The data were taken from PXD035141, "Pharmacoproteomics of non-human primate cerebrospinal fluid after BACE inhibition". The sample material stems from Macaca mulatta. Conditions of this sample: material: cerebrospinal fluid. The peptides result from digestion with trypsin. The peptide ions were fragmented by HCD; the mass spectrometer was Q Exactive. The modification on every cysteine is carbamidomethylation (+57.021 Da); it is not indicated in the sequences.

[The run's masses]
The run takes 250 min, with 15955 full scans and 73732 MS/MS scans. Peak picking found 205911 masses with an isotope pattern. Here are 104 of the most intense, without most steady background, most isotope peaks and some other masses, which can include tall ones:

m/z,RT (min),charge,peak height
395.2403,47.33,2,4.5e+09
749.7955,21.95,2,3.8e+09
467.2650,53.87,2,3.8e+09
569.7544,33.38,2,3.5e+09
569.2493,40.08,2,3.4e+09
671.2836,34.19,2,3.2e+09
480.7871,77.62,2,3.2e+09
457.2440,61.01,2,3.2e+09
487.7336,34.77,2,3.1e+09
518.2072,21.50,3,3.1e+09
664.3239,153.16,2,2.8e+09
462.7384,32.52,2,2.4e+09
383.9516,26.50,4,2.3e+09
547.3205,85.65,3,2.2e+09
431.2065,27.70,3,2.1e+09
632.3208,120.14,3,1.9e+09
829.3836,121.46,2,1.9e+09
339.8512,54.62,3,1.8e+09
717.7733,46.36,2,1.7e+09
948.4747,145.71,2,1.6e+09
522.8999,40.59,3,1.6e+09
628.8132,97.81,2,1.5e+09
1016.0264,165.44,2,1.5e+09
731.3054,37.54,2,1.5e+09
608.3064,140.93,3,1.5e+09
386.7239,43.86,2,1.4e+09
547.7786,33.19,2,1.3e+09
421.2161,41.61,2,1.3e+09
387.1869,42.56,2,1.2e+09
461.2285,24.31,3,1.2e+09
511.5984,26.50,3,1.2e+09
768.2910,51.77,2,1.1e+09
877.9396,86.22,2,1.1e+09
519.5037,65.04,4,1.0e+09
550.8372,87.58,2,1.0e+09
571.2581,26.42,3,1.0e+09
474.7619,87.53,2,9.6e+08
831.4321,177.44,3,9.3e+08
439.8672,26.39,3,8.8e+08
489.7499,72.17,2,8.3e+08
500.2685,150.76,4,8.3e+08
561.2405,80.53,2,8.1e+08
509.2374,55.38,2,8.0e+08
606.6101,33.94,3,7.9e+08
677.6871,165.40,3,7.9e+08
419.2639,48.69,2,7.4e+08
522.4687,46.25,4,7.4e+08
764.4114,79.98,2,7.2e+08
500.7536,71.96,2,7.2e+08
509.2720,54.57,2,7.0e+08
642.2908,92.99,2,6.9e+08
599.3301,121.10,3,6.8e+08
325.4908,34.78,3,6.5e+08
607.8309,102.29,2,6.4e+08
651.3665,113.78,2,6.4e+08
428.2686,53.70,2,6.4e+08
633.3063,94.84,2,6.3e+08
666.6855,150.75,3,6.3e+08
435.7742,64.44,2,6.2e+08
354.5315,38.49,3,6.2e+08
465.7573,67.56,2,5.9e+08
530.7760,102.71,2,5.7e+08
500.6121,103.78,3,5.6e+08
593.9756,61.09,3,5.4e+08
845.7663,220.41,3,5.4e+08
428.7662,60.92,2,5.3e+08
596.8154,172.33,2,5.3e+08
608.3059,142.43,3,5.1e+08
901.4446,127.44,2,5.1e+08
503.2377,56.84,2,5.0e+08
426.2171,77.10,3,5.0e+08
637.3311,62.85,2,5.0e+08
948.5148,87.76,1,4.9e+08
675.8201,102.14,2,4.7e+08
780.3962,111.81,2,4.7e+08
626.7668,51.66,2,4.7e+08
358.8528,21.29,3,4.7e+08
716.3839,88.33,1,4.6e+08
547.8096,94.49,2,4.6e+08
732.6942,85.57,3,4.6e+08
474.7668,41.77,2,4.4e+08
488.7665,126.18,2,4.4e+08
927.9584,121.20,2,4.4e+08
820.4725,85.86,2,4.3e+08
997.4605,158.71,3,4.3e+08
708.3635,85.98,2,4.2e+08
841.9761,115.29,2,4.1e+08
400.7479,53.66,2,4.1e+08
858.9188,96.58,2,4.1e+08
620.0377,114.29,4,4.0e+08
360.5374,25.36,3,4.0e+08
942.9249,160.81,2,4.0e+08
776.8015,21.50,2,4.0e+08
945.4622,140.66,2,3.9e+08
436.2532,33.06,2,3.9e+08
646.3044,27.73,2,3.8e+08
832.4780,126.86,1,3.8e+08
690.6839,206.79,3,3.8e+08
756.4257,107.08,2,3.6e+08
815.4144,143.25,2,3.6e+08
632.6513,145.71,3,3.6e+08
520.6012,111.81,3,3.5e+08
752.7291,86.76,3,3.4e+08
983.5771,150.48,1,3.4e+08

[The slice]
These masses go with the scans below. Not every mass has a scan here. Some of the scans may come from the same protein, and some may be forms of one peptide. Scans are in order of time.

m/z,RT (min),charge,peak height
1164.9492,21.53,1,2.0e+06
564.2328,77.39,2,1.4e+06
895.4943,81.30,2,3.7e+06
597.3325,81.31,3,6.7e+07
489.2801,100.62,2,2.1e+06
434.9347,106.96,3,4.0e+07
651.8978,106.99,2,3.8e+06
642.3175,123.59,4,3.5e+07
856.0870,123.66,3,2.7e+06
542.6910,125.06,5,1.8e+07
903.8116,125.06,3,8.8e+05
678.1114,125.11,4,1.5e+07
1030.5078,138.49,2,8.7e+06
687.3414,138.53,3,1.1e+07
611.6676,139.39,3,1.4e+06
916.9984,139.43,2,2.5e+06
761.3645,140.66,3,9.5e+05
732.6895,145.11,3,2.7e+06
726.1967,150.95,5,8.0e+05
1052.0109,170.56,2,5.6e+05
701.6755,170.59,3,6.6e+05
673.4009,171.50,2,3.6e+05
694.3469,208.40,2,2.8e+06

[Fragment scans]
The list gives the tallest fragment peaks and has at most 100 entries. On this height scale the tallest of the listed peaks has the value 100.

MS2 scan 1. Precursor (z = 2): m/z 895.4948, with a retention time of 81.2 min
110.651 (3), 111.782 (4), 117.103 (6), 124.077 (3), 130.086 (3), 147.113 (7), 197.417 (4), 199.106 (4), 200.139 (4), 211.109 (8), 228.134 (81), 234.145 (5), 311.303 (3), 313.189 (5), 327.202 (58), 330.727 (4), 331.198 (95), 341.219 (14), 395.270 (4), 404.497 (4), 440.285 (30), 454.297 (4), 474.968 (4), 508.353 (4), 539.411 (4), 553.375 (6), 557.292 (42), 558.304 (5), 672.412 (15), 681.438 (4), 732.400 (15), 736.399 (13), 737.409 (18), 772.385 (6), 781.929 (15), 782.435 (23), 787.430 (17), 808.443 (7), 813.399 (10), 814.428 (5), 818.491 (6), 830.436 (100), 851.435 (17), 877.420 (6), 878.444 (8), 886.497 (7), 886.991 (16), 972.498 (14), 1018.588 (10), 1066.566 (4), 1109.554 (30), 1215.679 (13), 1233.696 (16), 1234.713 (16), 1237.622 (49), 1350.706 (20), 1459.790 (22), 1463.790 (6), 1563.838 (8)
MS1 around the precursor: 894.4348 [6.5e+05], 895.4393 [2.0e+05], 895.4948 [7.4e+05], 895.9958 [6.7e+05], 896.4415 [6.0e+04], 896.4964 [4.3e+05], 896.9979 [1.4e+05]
Assigned peaks: 147.113 is y1 +K, 234.145 is y2 +S, 331.198 is y3 +P, 557.292 is y5 +PE, 772.385 is y7 +SQ, 972.498 is y9 +SL, 1109.554 is y10 +H, 1237.622 is y12 +GA, 1350.706 is y13 +L, 1463.790 is y14 +L, 732.400 is y14++, 781.929 is y15++ +V, 228.134 is b2 +VQ, 327.202 is b3 +V, 440.285 is b4 +L, 553.375 is b5 +L, 681.438 is b7 +GA, 818.491 is b8 +H, 1018.588 is b10 +SL, 1233.696 is b12 +SQ, 1459.790 is b14 +PE, 130.086 is y1-NH3, 313.189 is y3-H2O, 211.109 is b2-NH3, 1215.679 is b12-H2O, 200.139 is a2, 886.497 is prec-H2O++, 886.991 is prec-NH3++, 341.219 is internal QVL, 782.435 is y15++ isotope
Possible identities:
1) VQVLLGAHSLSQPEPSK	99%
Source protein: Complement factor D (CFD, F6YBP7)

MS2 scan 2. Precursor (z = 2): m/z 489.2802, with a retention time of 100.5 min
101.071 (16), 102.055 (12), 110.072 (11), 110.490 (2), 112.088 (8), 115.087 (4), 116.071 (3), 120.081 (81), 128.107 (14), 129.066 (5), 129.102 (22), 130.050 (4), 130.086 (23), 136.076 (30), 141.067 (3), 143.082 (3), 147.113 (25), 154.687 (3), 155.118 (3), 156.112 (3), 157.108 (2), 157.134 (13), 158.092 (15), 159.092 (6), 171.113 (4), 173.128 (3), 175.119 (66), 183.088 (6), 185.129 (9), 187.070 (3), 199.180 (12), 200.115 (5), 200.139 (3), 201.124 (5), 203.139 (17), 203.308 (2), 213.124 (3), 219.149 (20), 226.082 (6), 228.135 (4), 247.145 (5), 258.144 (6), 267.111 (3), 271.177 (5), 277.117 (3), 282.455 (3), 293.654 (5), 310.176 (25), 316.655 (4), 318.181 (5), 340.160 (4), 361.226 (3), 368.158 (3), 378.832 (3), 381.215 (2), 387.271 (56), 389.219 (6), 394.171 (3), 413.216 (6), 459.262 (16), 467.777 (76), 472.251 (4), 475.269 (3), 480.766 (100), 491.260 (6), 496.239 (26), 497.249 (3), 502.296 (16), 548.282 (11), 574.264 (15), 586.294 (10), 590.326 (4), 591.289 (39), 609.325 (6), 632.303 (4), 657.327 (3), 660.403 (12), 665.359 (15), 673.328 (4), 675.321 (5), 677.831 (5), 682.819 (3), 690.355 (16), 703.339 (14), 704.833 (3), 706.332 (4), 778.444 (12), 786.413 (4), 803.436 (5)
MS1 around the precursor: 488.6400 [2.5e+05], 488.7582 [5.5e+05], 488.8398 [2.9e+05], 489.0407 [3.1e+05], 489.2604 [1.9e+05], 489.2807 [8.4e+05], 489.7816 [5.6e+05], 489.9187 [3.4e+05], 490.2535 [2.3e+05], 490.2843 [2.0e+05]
Assigned peaks: 175.119 is y1 +R, 387.271 is y3 +VL, 502.296 is y4 +D, 665.359 is y5 +Y, 778.444 is y6 +L, 200.115 is b1 +[+43.0058]-R, 591.289 is b4 +LYD, 690.355 is b5 +V, 803.436 is b6 +L, 157.108 is y1-H2O, 158.092 is y1-NH3, 271.177 is y2-NH3, 381.215 is y6-NH3++, 574.264 is b4-NH3, 673.328 is b5-NH3, 786.413 is b6-NH3, 480.766 is prec-NH3++, 112.088 is imm. R-NH3, 136.076 is imm. Y
Possible identities:
1) [+43.0058]-RLYDVLR	85%
Source protein: Complement factor D (CFD, F6YBP7)

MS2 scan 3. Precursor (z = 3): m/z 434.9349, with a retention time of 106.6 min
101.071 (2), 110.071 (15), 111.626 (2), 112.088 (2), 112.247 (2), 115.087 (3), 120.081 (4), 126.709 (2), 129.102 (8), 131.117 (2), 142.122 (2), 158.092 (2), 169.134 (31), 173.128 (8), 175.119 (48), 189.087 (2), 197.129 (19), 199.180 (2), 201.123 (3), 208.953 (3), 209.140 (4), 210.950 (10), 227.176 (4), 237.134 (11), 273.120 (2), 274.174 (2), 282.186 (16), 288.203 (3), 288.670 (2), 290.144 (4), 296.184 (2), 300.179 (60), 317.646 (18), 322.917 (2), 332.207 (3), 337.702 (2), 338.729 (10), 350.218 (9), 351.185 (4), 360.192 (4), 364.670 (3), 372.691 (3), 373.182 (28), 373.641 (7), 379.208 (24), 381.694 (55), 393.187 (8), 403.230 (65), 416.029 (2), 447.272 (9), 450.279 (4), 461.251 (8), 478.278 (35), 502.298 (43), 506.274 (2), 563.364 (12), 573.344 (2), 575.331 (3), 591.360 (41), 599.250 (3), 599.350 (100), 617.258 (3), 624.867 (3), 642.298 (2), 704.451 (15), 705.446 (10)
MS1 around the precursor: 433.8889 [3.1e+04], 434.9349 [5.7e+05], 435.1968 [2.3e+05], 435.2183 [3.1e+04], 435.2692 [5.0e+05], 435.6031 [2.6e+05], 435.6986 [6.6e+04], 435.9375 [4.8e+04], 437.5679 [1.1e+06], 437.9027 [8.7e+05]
Assigned peaks: 175.119 is y1 +R, 290.144 is y2 +D, 403.230 is y3 +L, 502.298 is y4 +V, 599.350 is y5 +P, 300.179 is y5++, 379.208 is b3 +LQH, 478.278 is b4 +V, 591.360 is b5 +L, 296.184 is b5++, 704.451 is b6 +L, 158.092 is y1-NH3, 273.120 is y2-NH3, 461.251 is b4-NH3, 573.344 is b5-H2O, 450.279 is a4, 563.364 is a5, 169.134 is internal PV-CO, 197.129 is internal PV, 199.180 is internal LL-CO, 209.140 is internal HV-CO, 227.176 is internal LL, 237.134 is internal HV, 350.218 is internal HVL, 101.071 is imm. Q, 110.071 is imm. H, 112.088 is imm. R-NH3
Possible identities:
1) LQHVLLPVLDR	99%
Source protein: Complement factor D (CFD, F6YBP7)

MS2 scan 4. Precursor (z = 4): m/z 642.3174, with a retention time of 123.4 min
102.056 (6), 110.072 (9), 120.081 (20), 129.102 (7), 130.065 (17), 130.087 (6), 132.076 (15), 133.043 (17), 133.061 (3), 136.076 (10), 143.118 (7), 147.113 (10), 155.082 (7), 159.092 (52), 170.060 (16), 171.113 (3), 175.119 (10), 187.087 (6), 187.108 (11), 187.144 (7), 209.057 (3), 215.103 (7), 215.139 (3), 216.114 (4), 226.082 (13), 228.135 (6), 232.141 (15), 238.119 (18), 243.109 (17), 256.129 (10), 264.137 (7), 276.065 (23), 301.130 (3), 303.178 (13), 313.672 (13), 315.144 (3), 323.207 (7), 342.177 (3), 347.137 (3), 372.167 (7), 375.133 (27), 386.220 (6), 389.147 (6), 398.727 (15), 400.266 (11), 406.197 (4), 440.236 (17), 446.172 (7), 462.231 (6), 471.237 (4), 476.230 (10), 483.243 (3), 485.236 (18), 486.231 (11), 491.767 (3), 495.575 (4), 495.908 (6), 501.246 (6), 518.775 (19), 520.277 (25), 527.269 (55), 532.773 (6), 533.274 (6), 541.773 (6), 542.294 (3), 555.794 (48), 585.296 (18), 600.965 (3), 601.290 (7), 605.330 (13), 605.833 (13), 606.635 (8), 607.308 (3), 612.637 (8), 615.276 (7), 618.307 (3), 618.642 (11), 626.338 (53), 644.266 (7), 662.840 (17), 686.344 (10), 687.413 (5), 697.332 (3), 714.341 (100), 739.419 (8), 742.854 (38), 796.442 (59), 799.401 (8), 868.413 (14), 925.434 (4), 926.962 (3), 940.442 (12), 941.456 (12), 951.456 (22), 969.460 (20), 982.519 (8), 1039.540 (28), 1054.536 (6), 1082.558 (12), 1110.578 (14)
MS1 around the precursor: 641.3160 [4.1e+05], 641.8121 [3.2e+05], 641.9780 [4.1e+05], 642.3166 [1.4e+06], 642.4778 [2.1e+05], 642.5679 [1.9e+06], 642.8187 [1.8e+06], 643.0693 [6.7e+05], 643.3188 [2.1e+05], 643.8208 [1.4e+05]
Assigned peaks: 175.119 is y1 +R, 232.141 is y2 +G, 303.178 is y3 +A, 440.236 is y4 +H, 527.269 is y5 +S, 264.137 is y5++, 626.338 is y6 +V, 313.672 is y6++, 739.419 is y7 +I, 796.442 is y8 +G, 398.727 is y8++, 982.519 is y9 +W, 491.767 is y9++, 1039.540 is y10 +G, 520.277 is y10++, 1110.578 is y11 +A, 555.794 is y11++, 605.330 is y12++ +V, 662.840 is y13++ +D, 742.854 is y14++ +C, 495.575 is y14+++, 799.401 is y15++ +L, 533.274 is y15+++, 926.962 is y18++ +PGT, 618.307 is y18+++, 215.103 is b2 +VD, 486.231 is b4 +RD, 585.296 is b5 +V, 714.341 is b6 +E, 406.197 is b7++ +P, 868.413 is b8 +G, 969.460 is b9 +T, 485.236 is b9++, 1082.558 is b10 +L, 541.773 is b10++, 483.243 is y9-NH3++, 951.456 is b9-H2O, 476.230 is b9-H2O++, 532.773 is b10-H2O++, 187.108 is a2, 686.344 is a6, 143.118 is internal VA-CO, 155.082 is internal PG, 171.113 is internal VA, 187.144 is internal TL-CO, 215.139 is internal TL, 228.135 is internal VAG, 238.119 is internal PGT-H2O, 256.129 is internal PGT, 276.065 is internal CD, 301.130 is internal GWG, 315.144 is internal AGW, 372.167 is internal AGWG, 375.133 is internal CDV, 389.147 is internal LCD, 446.172 is internal CDVA, 644.266 is internal PGTLCD, 102.056 is imm. E, 110.072 is imm. H, 133.043 is imm. C(cam), 159.092 is imm. W, 495.908 is y14+++ isotope, 605.833 is y12++ isotope
Possible identities:
1) VDRDVEPGTLCDVAGWGIVSHAGR	99%
Source protein: Complement factor D (CFD, F6YBP7)

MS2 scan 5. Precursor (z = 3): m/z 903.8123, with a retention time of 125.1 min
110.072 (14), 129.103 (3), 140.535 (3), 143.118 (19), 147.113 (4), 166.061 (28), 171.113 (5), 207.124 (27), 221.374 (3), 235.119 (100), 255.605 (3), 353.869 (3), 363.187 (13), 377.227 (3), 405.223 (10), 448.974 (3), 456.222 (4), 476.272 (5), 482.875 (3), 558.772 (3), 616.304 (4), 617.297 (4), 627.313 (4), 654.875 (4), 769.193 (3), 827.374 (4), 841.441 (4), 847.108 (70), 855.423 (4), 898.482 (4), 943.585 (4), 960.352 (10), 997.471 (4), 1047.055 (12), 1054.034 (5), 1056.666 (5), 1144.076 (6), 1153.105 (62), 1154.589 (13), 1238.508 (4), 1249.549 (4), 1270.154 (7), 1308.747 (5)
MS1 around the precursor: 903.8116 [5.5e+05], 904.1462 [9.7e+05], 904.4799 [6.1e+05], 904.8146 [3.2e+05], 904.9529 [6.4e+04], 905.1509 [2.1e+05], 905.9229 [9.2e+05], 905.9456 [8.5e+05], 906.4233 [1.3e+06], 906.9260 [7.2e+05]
Assigned peaks: 147.113 is y1 +K, 363.187 is y3 +SE, 476.272 is y4 +L, 943.585 is y8, 1056.666 is y9 +L, 1308.747 is y11 +HD, 654.875 is y11++, 1047.055 is y18++, 1153.105 is y20++ +PD, 1270.154 is y22++ +PH, 847.108 is y22+++, 171.113 is b2 +AV, 405.223 is b4 +PH, 617.297 is b6 +PD, 827.374 is b15++, 129.103 is y1-H2O, 143.118 is a2, 377.227 is a4, 456.222 is internal PDSR, 110.072 is imm. H
Possible identities:
1) AVPHPDSRPDTIDHDLLLLQLSEK	90%
Source protein: Complement factor D (CFD, F6YBP7)

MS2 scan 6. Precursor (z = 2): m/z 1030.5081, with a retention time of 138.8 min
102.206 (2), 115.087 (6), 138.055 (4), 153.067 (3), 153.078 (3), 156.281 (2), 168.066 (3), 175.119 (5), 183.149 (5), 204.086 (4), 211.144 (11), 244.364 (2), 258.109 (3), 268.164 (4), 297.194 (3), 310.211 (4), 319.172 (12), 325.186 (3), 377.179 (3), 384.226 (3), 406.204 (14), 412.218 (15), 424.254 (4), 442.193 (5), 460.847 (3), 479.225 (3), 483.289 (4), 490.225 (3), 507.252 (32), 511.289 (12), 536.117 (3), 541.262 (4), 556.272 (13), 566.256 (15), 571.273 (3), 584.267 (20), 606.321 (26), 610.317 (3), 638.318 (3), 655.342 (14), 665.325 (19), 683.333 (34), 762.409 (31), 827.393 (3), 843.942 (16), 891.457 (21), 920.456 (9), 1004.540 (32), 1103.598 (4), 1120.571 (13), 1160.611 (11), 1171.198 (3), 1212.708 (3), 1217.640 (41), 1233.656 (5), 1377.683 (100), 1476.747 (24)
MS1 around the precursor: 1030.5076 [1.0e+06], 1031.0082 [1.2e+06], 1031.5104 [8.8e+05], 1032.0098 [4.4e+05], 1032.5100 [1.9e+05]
Assigned peaks: 175.119 is y1 +R, 319.172 is y3 +GS, 406.204 is y4 +S, 507.252 is y5 +T, 606.321 is y6 +V, 762.409 is y8 +GV, 891.457 is y9 +E, 1004.540 is y10 +L, 1103.598 is y11 +V, 1160.611 is y12 +G, 1217.640 is y13 +G, 1377.683 is y14 +C, 1476.747 is y15 +V, 843.942 is y17++ +PL, 584.267 is b7, 683.333 is b8 +V, 490.225 is y5-NH3, 566.256 is b7-H2O, 665.325 is b8-H2O, 556.272 is a7, 655.342 is a8, 183.149 is internal PL-CO, 211.144 is internal PL, 268.164 is internal GPL, 310.211 is internal PLV, 325.186 is internal GGPL
Possible identities:
1) GDSGGPLVCGGVLEGVVTSGSR	99%
Source protein: Complement factor D (CFD, F6YBP7)

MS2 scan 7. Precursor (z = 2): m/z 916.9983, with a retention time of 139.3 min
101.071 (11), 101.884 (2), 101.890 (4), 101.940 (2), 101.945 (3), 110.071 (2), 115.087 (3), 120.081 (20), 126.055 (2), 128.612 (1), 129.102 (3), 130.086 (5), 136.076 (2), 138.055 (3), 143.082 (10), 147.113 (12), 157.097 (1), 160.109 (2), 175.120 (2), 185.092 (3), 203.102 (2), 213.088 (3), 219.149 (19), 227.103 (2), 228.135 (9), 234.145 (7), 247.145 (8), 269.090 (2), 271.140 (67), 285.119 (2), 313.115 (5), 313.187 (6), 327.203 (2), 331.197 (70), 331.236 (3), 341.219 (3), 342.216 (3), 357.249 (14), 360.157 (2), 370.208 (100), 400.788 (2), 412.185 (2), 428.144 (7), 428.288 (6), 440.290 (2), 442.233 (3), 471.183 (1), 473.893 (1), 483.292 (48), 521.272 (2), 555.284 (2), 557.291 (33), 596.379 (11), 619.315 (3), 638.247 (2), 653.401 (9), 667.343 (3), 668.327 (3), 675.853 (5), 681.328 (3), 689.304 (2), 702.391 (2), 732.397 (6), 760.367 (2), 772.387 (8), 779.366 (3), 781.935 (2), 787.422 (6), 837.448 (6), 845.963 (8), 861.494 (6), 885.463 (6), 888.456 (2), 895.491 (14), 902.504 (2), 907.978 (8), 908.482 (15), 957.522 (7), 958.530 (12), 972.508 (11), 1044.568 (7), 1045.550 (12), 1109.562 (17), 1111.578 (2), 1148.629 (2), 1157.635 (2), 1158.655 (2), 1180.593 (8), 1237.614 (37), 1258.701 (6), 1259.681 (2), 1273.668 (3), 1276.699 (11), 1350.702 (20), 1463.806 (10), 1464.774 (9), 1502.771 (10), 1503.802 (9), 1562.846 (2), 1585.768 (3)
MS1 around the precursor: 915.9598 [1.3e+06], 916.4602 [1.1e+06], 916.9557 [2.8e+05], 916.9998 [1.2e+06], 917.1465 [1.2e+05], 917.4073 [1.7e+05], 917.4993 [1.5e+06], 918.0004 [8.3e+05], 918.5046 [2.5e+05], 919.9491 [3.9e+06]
Compared with scan 1, the neutral mass is about 43.01 Da heavier. Recurring here: scan 1's y7, y9, y10, y12, y13, y14, y14++ and y15++. Shifted by that mass: that scan's b2 to 271.140, b3 to 370.208, b4 to 483.292, b5 to 596.379, b8 to 861.494.
Assigned peaks: 147.113 is y1 +K, 234.145 is y2 +S, 331.197 is y3 +P, 557.291 is y5 +PE, 772.387 is y7 +SQ, 885.463 is y8 +L, 972.508 is y9 +S, 1109.562 is y10 +H, 555.284 is y10++, 1180.593 is y11 +A, 1237.614 is y12 +G, 619.315 is y12++, 1350.702 is y13 +L, 675.853 is y13++, 1463.806 is y14 +L, 732.397 is y14++, 1562.846 is y15 +V, 781.935 is y15++, 845.963 is y16++ +Q, 143.082 is b1 +[+43.0058]-V, 271.140 is b2 +Q, 370.208 is b3 +V, 483.292 is b4 +L, 596.379 is b5 +L, 653.401 is b6 +G, 861.494 is b8 +AH, 1148.629 is b11 +SLS, 1276.699 is b12 +Q, 1502.771 is b14 +PE, 129.102 is y1-H2O, 130.086 is y1-NH3, 313.187 is y3-H2O, 442.233 is y4-H2O, 667.343 is y6-H2O, 668.327 is y6-NH3, 837.448 is y16-NH3++, 1044.568 is b10-NH3, 1258.701 is b12-H2O, 1259.681 is b12-NH3, 115.087 is a1, 342.216 is a3, 907.978 is prec-H2O++, 908.482 is prec-NH3++, 157.097 is internal PS-CO, 185.092 is internal PS, 227.103 is internal PE, 228.135 is internal QV, 341.219 is internal QVL, 101.071 is imm. Q, 110.071 is imm. H
Possible identities:
1) [+43.0058]-VQVLLGAHSLSQPEPSK	90%
Source protein: Complement factor D (CFD, F6YBP7)

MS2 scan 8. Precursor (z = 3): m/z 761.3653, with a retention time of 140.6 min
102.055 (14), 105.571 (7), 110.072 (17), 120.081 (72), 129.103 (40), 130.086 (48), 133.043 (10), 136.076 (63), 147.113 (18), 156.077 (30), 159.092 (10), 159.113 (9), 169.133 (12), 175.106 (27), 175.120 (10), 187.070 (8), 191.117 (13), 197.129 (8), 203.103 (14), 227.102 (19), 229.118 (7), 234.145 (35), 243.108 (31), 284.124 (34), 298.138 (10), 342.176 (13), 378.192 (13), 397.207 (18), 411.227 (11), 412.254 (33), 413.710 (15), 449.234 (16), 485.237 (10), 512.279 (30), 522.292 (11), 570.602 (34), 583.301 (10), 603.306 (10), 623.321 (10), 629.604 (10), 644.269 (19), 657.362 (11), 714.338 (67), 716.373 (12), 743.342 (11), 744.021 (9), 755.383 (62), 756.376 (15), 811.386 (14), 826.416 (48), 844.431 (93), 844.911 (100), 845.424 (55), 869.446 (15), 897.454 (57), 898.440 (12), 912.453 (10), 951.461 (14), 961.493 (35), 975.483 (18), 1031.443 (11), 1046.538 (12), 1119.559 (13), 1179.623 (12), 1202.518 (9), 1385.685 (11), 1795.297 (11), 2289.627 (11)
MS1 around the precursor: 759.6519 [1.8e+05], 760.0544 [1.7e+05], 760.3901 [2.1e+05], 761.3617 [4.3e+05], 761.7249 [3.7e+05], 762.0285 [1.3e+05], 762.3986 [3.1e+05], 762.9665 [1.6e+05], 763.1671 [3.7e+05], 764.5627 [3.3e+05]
Relative to scan 4, the neutral mass is about 284.17 Da lighter. Recurring here: that scan's b6 and b9++. Shifted by that mass, divided by the ion's charge: scan 4's y5 to 243.108 (y2 here), y6 to 342.176 (y3 here), y8 to 512.279 (y5 here), y10 to 755.383 (y7 here), y10++ to 378.192 (y7++ here).
Assigned peaks: 156.077 is y1 +H, 243.108 is y2 +S, 342.176 is y3 +V, 512.279 is y5 +GI, 755.383 is y7 +GW, 378.192 is y7++, 826.416 is y8 +A, 413.710 is y8++, 714.338 is b6, 811.386 is b7 +P, 485.237 is b9++ +GT, 951.461 is b9-H2O, 284.124 is internal EPG, 644.269 is internal PGTLCD, 102.055 is imm. E, 110.072 is imm. H, 133.043 is imm. C(cam), 159.092 is imm. W
Possible identities:
1) VDRDVEPGTLCDVAGWGIVSH	90%
Source protein: Complement factor D (CFD, F6YBP7)

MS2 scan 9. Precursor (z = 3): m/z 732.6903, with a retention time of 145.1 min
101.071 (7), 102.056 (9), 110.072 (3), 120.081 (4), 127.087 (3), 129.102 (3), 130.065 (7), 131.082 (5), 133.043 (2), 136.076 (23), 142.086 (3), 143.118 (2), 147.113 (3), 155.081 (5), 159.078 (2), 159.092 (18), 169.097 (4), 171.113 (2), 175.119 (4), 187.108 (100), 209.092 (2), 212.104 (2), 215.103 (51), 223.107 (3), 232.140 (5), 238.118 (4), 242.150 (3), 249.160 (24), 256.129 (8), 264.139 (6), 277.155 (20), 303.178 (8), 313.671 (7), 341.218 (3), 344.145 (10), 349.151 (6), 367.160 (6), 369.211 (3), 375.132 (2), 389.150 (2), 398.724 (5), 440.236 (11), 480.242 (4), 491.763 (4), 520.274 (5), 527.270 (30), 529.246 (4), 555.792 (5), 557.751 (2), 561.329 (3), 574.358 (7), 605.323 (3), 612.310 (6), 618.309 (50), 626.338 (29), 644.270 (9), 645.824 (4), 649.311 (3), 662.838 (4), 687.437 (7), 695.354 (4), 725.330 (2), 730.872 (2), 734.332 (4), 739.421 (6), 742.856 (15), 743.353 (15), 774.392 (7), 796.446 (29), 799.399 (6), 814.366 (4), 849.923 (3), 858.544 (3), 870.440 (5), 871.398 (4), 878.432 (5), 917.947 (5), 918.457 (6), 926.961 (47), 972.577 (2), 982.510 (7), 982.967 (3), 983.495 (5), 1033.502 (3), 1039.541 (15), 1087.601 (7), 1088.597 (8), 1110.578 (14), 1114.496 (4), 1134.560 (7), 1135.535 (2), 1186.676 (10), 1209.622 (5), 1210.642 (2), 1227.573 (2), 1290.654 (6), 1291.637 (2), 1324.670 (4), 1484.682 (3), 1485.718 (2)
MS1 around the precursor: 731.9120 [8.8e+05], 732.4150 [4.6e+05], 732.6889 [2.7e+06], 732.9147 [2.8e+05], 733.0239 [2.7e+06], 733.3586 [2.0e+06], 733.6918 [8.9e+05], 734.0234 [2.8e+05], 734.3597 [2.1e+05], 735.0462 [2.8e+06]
Compared with scan 4, the neutral mass is about 370.19 Da lighter. Shared peaks include that scan's y11, y11++, y12++, y13++, y14++, y15++, y18++ and y18+++. Moved by the same mass: scan 4's b5 to 215.103 (b2 here), b6 to 344.145 (b3 here).
Assigned peaks: 175.119 is y1 +R, 232.140 is y2 +G, 303.178 is y3 +A, 440.236 is y4 +H, 527.270 is y5 +S, 264.139 is y5++, 626.338 is y6 +V, 313.671 is y6++, 739.421 is y7 +I, 796.446 is y8 +G, 398.724 is y8++, 982.510 is y9 +W, 491.763 is y9++, 1039.541 is y10 +G, 520.274 is y10++, 1110.578 is y11 +A, 555.792 is y11++, 605.323 is y12++ +V, 1324.670 is y13 +D, 662.838 is y13++, 742.856 is y14++ +C, 799.399 is y15++ +L, 849.923 is y16++ +T, 878.432 is y17++ +G, 926.961 is y18++ +P, 618.309 is y18+++, 215.103 is b2 +DV, 344.145 is b3 +E, 982.967 is b19++, 917.947 is y18-H2O++, 918.457 is y18-NH3++, 187.108 is a2, 127.087 is internal PG-CO, 131.082 is internal GT-CO, 143.118 is internal VA-CO, 155.081 is internal PG, 159.078 is internal GT, 171.113 is internal VA, 238.118 is internal PGT-H2O, 256.129 is internal PGT, 369.211 is internal PGTL, 375.132 is internal CDV, 389.150 is internal LCD, 529.246 is internal PGTLC, 644.270 is internal PGTLCD, 102.056 is imm. E, 110.072 is imm. H, 133.043 is imm. C(cam), 159.092 is imm. W, 743.353 is y14++ isotope
Possible identities:
1) DVEPGTLCDVAGWGIVSHAGR	99%
Source protein: Complement factor D (CFD, F6YBP7)

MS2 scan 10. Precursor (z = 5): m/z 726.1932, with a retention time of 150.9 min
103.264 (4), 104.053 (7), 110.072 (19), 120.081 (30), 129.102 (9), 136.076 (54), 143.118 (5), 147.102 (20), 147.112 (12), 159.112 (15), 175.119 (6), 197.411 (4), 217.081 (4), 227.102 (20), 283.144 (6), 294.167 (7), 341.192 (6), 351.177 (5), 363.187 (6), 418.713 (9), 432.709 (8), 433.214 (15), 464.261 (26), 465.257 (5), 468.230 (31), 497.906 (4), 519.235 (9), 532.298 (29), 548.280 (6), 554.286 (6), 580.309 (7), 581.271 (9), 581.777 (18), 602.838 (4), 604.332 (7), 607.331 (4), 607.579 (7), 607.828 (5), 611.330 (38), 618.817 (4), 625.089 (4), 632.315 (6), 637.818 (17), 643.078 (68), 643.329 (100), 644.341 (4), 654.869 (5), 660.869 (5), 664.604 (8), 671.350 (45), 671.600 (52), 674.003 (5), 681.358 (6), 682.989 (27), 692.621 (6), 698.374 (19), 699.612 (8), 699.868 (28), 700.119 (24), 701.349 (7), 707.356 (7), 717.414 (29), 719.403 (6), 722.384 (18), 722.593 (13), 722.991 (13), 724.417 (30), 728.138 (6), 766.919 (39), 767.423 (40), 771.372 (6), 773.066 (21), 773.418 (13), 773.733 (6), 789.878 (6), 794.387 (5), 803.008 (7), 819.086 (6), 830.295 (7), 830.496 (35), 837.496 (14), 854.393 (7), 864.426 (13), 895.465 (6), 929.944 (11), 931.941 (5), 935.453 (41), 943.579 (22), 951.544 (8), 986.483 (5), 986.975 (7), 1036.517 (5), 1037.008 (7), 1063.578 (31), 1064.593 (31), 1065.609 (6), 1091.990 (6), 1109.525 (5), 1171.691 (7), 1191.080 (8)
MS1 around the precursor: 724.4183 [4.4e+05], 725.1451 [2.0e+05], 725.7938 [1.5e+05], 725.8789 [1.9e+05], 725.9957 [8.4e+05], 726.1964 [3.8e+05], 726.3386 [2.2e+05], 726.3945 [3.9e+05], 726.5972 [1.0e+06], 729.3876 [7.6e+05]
Assigned peaks: 147.112 is y1 +K, 363.187 is y3 +SE, 604.332 is y5 +QL, 717.414 is y6 +L, 830.496 is y7 +L, 943.579 is y8 +L, 1171.691 is y10 +DL, 654.869 is y11++ +H, 698.374 is y18+++, 548.280 is b4, 660.869 is b11++, 766.919 is b13++ +PD, 773.066 is b20+++, 129.102 is y1-H2O, 1036.517 is b18-NH3++, 722.384 is prec-NH3^5, 341.192 is internal SRP, 110.072 is imm. H, 136.076 is imm. Y, 767.423 is b13++ isotope
Possible identities:
1) RLYDVLRAVPHPDSRPDTIDHDLLLLQLSEK with an M+2 precursor	90%
Source protein: Complement factor D (CFD, F6YBP7)

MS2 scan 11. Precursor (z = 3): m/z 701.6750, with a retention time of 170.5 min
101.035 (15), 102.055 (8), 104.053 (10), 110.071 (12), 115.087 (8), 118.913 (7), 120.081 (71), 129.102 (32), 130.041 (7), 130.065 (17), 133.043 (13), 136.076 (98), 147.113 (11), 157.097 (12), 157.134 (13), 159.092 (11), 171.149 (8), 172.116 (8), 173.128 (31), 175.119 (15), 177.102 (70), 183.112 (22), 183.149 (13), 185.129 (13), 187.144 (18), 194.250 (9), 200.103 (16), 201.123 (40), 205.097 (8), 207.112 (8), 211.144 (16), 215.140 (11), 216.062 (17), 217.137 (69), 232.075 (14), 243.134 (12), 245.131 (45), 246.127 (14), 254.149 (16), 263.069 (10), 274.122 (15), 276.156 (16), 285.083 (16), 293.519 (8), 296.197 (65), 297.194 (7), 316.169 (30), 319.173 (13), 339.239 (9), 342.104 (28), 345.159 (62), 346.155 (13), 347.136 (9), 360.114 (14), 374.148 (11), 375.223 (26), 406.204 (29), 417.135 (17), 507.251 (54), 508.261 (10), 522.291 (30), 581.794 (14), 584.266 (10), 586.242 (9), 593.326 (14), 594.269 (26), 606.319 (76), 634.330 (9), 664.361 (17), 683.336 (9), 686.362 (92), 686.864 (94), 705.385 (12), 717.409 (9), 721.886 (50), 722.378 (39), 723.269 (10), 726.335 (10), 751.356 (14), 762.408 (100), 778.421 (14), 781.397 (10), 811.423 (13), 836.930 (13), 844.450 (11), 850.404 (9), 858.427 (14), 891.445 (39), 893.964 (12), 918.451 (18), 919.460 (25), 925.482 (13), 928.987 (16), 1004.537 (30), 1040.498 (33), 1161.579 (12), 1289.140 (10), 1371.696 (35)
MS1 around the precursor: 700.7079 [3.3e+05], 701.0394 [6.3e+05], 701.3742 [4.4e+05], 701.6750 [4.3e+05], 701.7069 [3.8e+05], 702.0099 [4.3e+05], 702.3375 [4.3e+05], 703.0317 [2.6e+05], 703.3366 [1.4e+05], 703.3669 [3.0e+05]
Relative to scan 6, the neutral mass is about 43.00 Da heavier. Recurring here: scan 6's y1, y3, y4, y5, y6, y8, y9 and y10. Moved by the same mass: that scan's b8 to 726.335.
Assigned peaks: 175.119 is y1 +R, 319.173 is y3 +GS, 406.204 is y4 +S, 507.251 is y5 +T, 606.319 is y6 +V, 705.385 is y7 +V, 762.408 is y8 +G, 891.445 is y9 +E, 1004.537 is y10 +L, 101.035 is b1 +[+43.0058]-G, 216.062 is b2 +D, 360.114 is b4 +SG, 417.135 is b5 +G, 726.335 is b8 +PLV, 285.083 is b3-H2O, 342.104 is b4-H2O, 374.148 is internal VCGG, 102.055 is imm. E, 133.043 is imm. C(cam)
Possible identities:
1) [+43.0058]-GDSGGPLVCGGVLEGVVTSGSR	90%
Source protein: Complement factor D (CFD, F6YBP7)

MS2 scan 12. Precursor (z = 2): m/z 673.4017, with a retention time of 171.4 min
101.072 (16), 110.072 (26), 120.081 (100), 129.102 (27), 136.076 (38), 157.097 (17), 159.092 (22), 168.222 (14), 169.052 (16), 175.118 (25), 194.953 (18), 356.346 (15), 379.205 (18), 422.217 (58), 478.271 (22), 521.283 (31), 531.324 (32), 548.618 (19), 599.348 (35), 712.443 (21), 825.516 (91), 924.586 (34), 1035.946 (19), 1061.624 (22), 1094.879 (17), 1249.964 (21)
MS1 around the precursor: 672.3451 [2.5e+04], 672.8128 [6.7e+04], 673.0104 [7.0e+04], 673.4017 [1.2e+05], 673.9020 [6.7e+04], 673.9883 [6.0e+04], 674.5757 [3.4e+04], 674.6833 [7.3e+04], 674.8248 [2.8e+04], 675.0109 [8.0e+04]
Compared with scan 3, the neutral mass is about 43.01 Da heavier. The peaks in common include scan 3's y1 and y5. Shifted by that mass: scan 3's b3 to 422.217, b4 to 521.283.
Assigned peaks: 175.118 is y1 +R, 599.348 is y5, 712.443 is y6 +L, 825.516 is y7 +L, 924.586 is y8 +V, 531.324 is y9++ +H, 157.097 is b1 +[+43.0058]-L, 422.217 is b3 +QH, 521.283 is b4 +V, 129.102 is a1, 101.072 is imm. Q, 110.072 is imm. H
Possible identities:
1) [+43.0058]-LQHVLLPVLDR	90%
Source protein: Complement factor D (CFD, F6YBP7)

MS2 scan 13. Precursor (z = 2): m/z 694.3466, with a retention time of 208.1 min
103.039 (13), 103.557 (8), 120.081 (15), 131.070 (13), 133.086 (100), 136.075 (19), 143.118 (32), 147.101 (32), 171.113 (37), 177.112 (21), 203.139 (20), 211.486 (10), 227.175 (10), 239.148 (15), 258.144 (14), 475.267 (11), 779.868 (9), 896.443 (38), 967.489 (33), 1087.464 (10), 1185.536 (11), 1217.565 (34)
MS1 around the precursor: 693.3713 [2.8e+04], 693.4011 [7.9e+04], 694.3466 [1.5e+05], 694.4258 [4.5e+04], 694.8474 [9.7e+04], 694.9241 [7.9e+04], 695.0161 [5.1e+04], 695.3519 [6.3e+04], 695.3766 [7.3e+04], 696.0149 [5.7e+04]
Assigned peaks: 203.139 is y2 +LA, 896.443 is y8, 967.489 is y9 +A, 1217.565 is y11 +SY, 171.113 is b2 +VA, 258.144 is b3 +S, 1185.536 is b11, 143.118 is a2, 136.075 is imm. Y
Possible identities:
1) VASYAAWIDSVLA, carrying a sodium ion in place of a proton (+21.982 Da) at an undetermined site	40%
Source protein: Complement factor D (CFD, F6YBP7), if the peptide is right

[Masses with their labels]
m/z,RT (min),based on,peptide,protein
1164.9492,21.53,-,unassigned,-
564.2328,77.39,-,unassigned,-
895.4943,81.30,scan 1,VQVLLGAHSLSQPEPSK,CFD
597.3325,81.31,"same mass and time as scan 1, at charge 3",VQVLLGAHSLSQPEPSK,CFD
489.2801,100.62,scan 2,[+43.0058]-RLYDVLR,CFD
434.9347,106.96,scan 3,LQHVLLPVLDR,CFD
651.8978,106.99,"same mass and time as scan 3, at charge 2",LQHVLLPVLDR,CFD
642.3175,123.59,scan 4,VDRDVEPGTLCDVAGWGIVSHAGR,CFD
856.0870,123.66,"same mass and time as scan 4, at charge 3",VDRDVEPGTLCDVAGWGIVSHAGR,CFD
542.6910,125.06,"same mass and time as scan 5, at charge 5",AVPHPDSRPDTIDHDLLLLQLSEK,CFD
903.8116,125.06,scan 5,AVPHPDSRPDTIDHDLLLLQLSEK,CFD
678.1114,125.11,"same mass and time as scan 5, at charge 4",AVPHPDSRPDTIDHDLLLLQLSEK,CFD
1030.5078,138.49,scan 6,GDSGGPLVCGGVLEGVVTSGSR,CFD
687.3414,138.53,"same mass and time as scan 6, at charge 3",GDSGGPLVCGGVLEGVVTSGSR,CFD
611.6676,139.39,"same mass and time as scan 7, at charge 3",[+43.0058]-VQVLLGAHSLSQPEPSK,CFD
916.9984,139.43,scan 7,[+43.0058]-VQVLLGAHSLSQPEPSK,CFD
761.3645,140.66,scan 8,VDRDVEPGTLCDVAGWGIVSH,CFD
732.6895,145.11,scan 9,DVEPGTLCDVAGWGIVSHAGR,CFD
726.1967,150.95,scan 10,RLYDVLRAVPHPDSRPDTIDHDLLLLQLSEK with an M+2 precursor,CFD
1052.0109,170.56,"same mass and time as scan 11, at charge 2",[+43.0058]-GDSGGPLVCGGVLEGVVTSGSR,CFD
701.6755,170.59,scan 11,[+43.0058]-GDSGGPLVCGGVLEGVVTSGSR,CFD
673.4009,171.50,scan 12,[+43.0058]-LQHVLLPVLDR,CFD
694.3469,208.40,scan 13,"VASYAAWIDSVLA and a sodium ion in place of a proton (+21.982 Da), position not fixed by the fragments (only a guess)","CFD, if the peptide is right"

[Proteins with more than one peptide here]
- Scans 1, 2, 3, 4, 5, 6, 7, 8, 9, 10, 11 and 12: 9 peptides of Complement factor D (CFD, F6YBP7). These scans cover residues 83-130, 145-168, 173-183 and 213-234 of its 260 residues. Scan 13 may belong here too.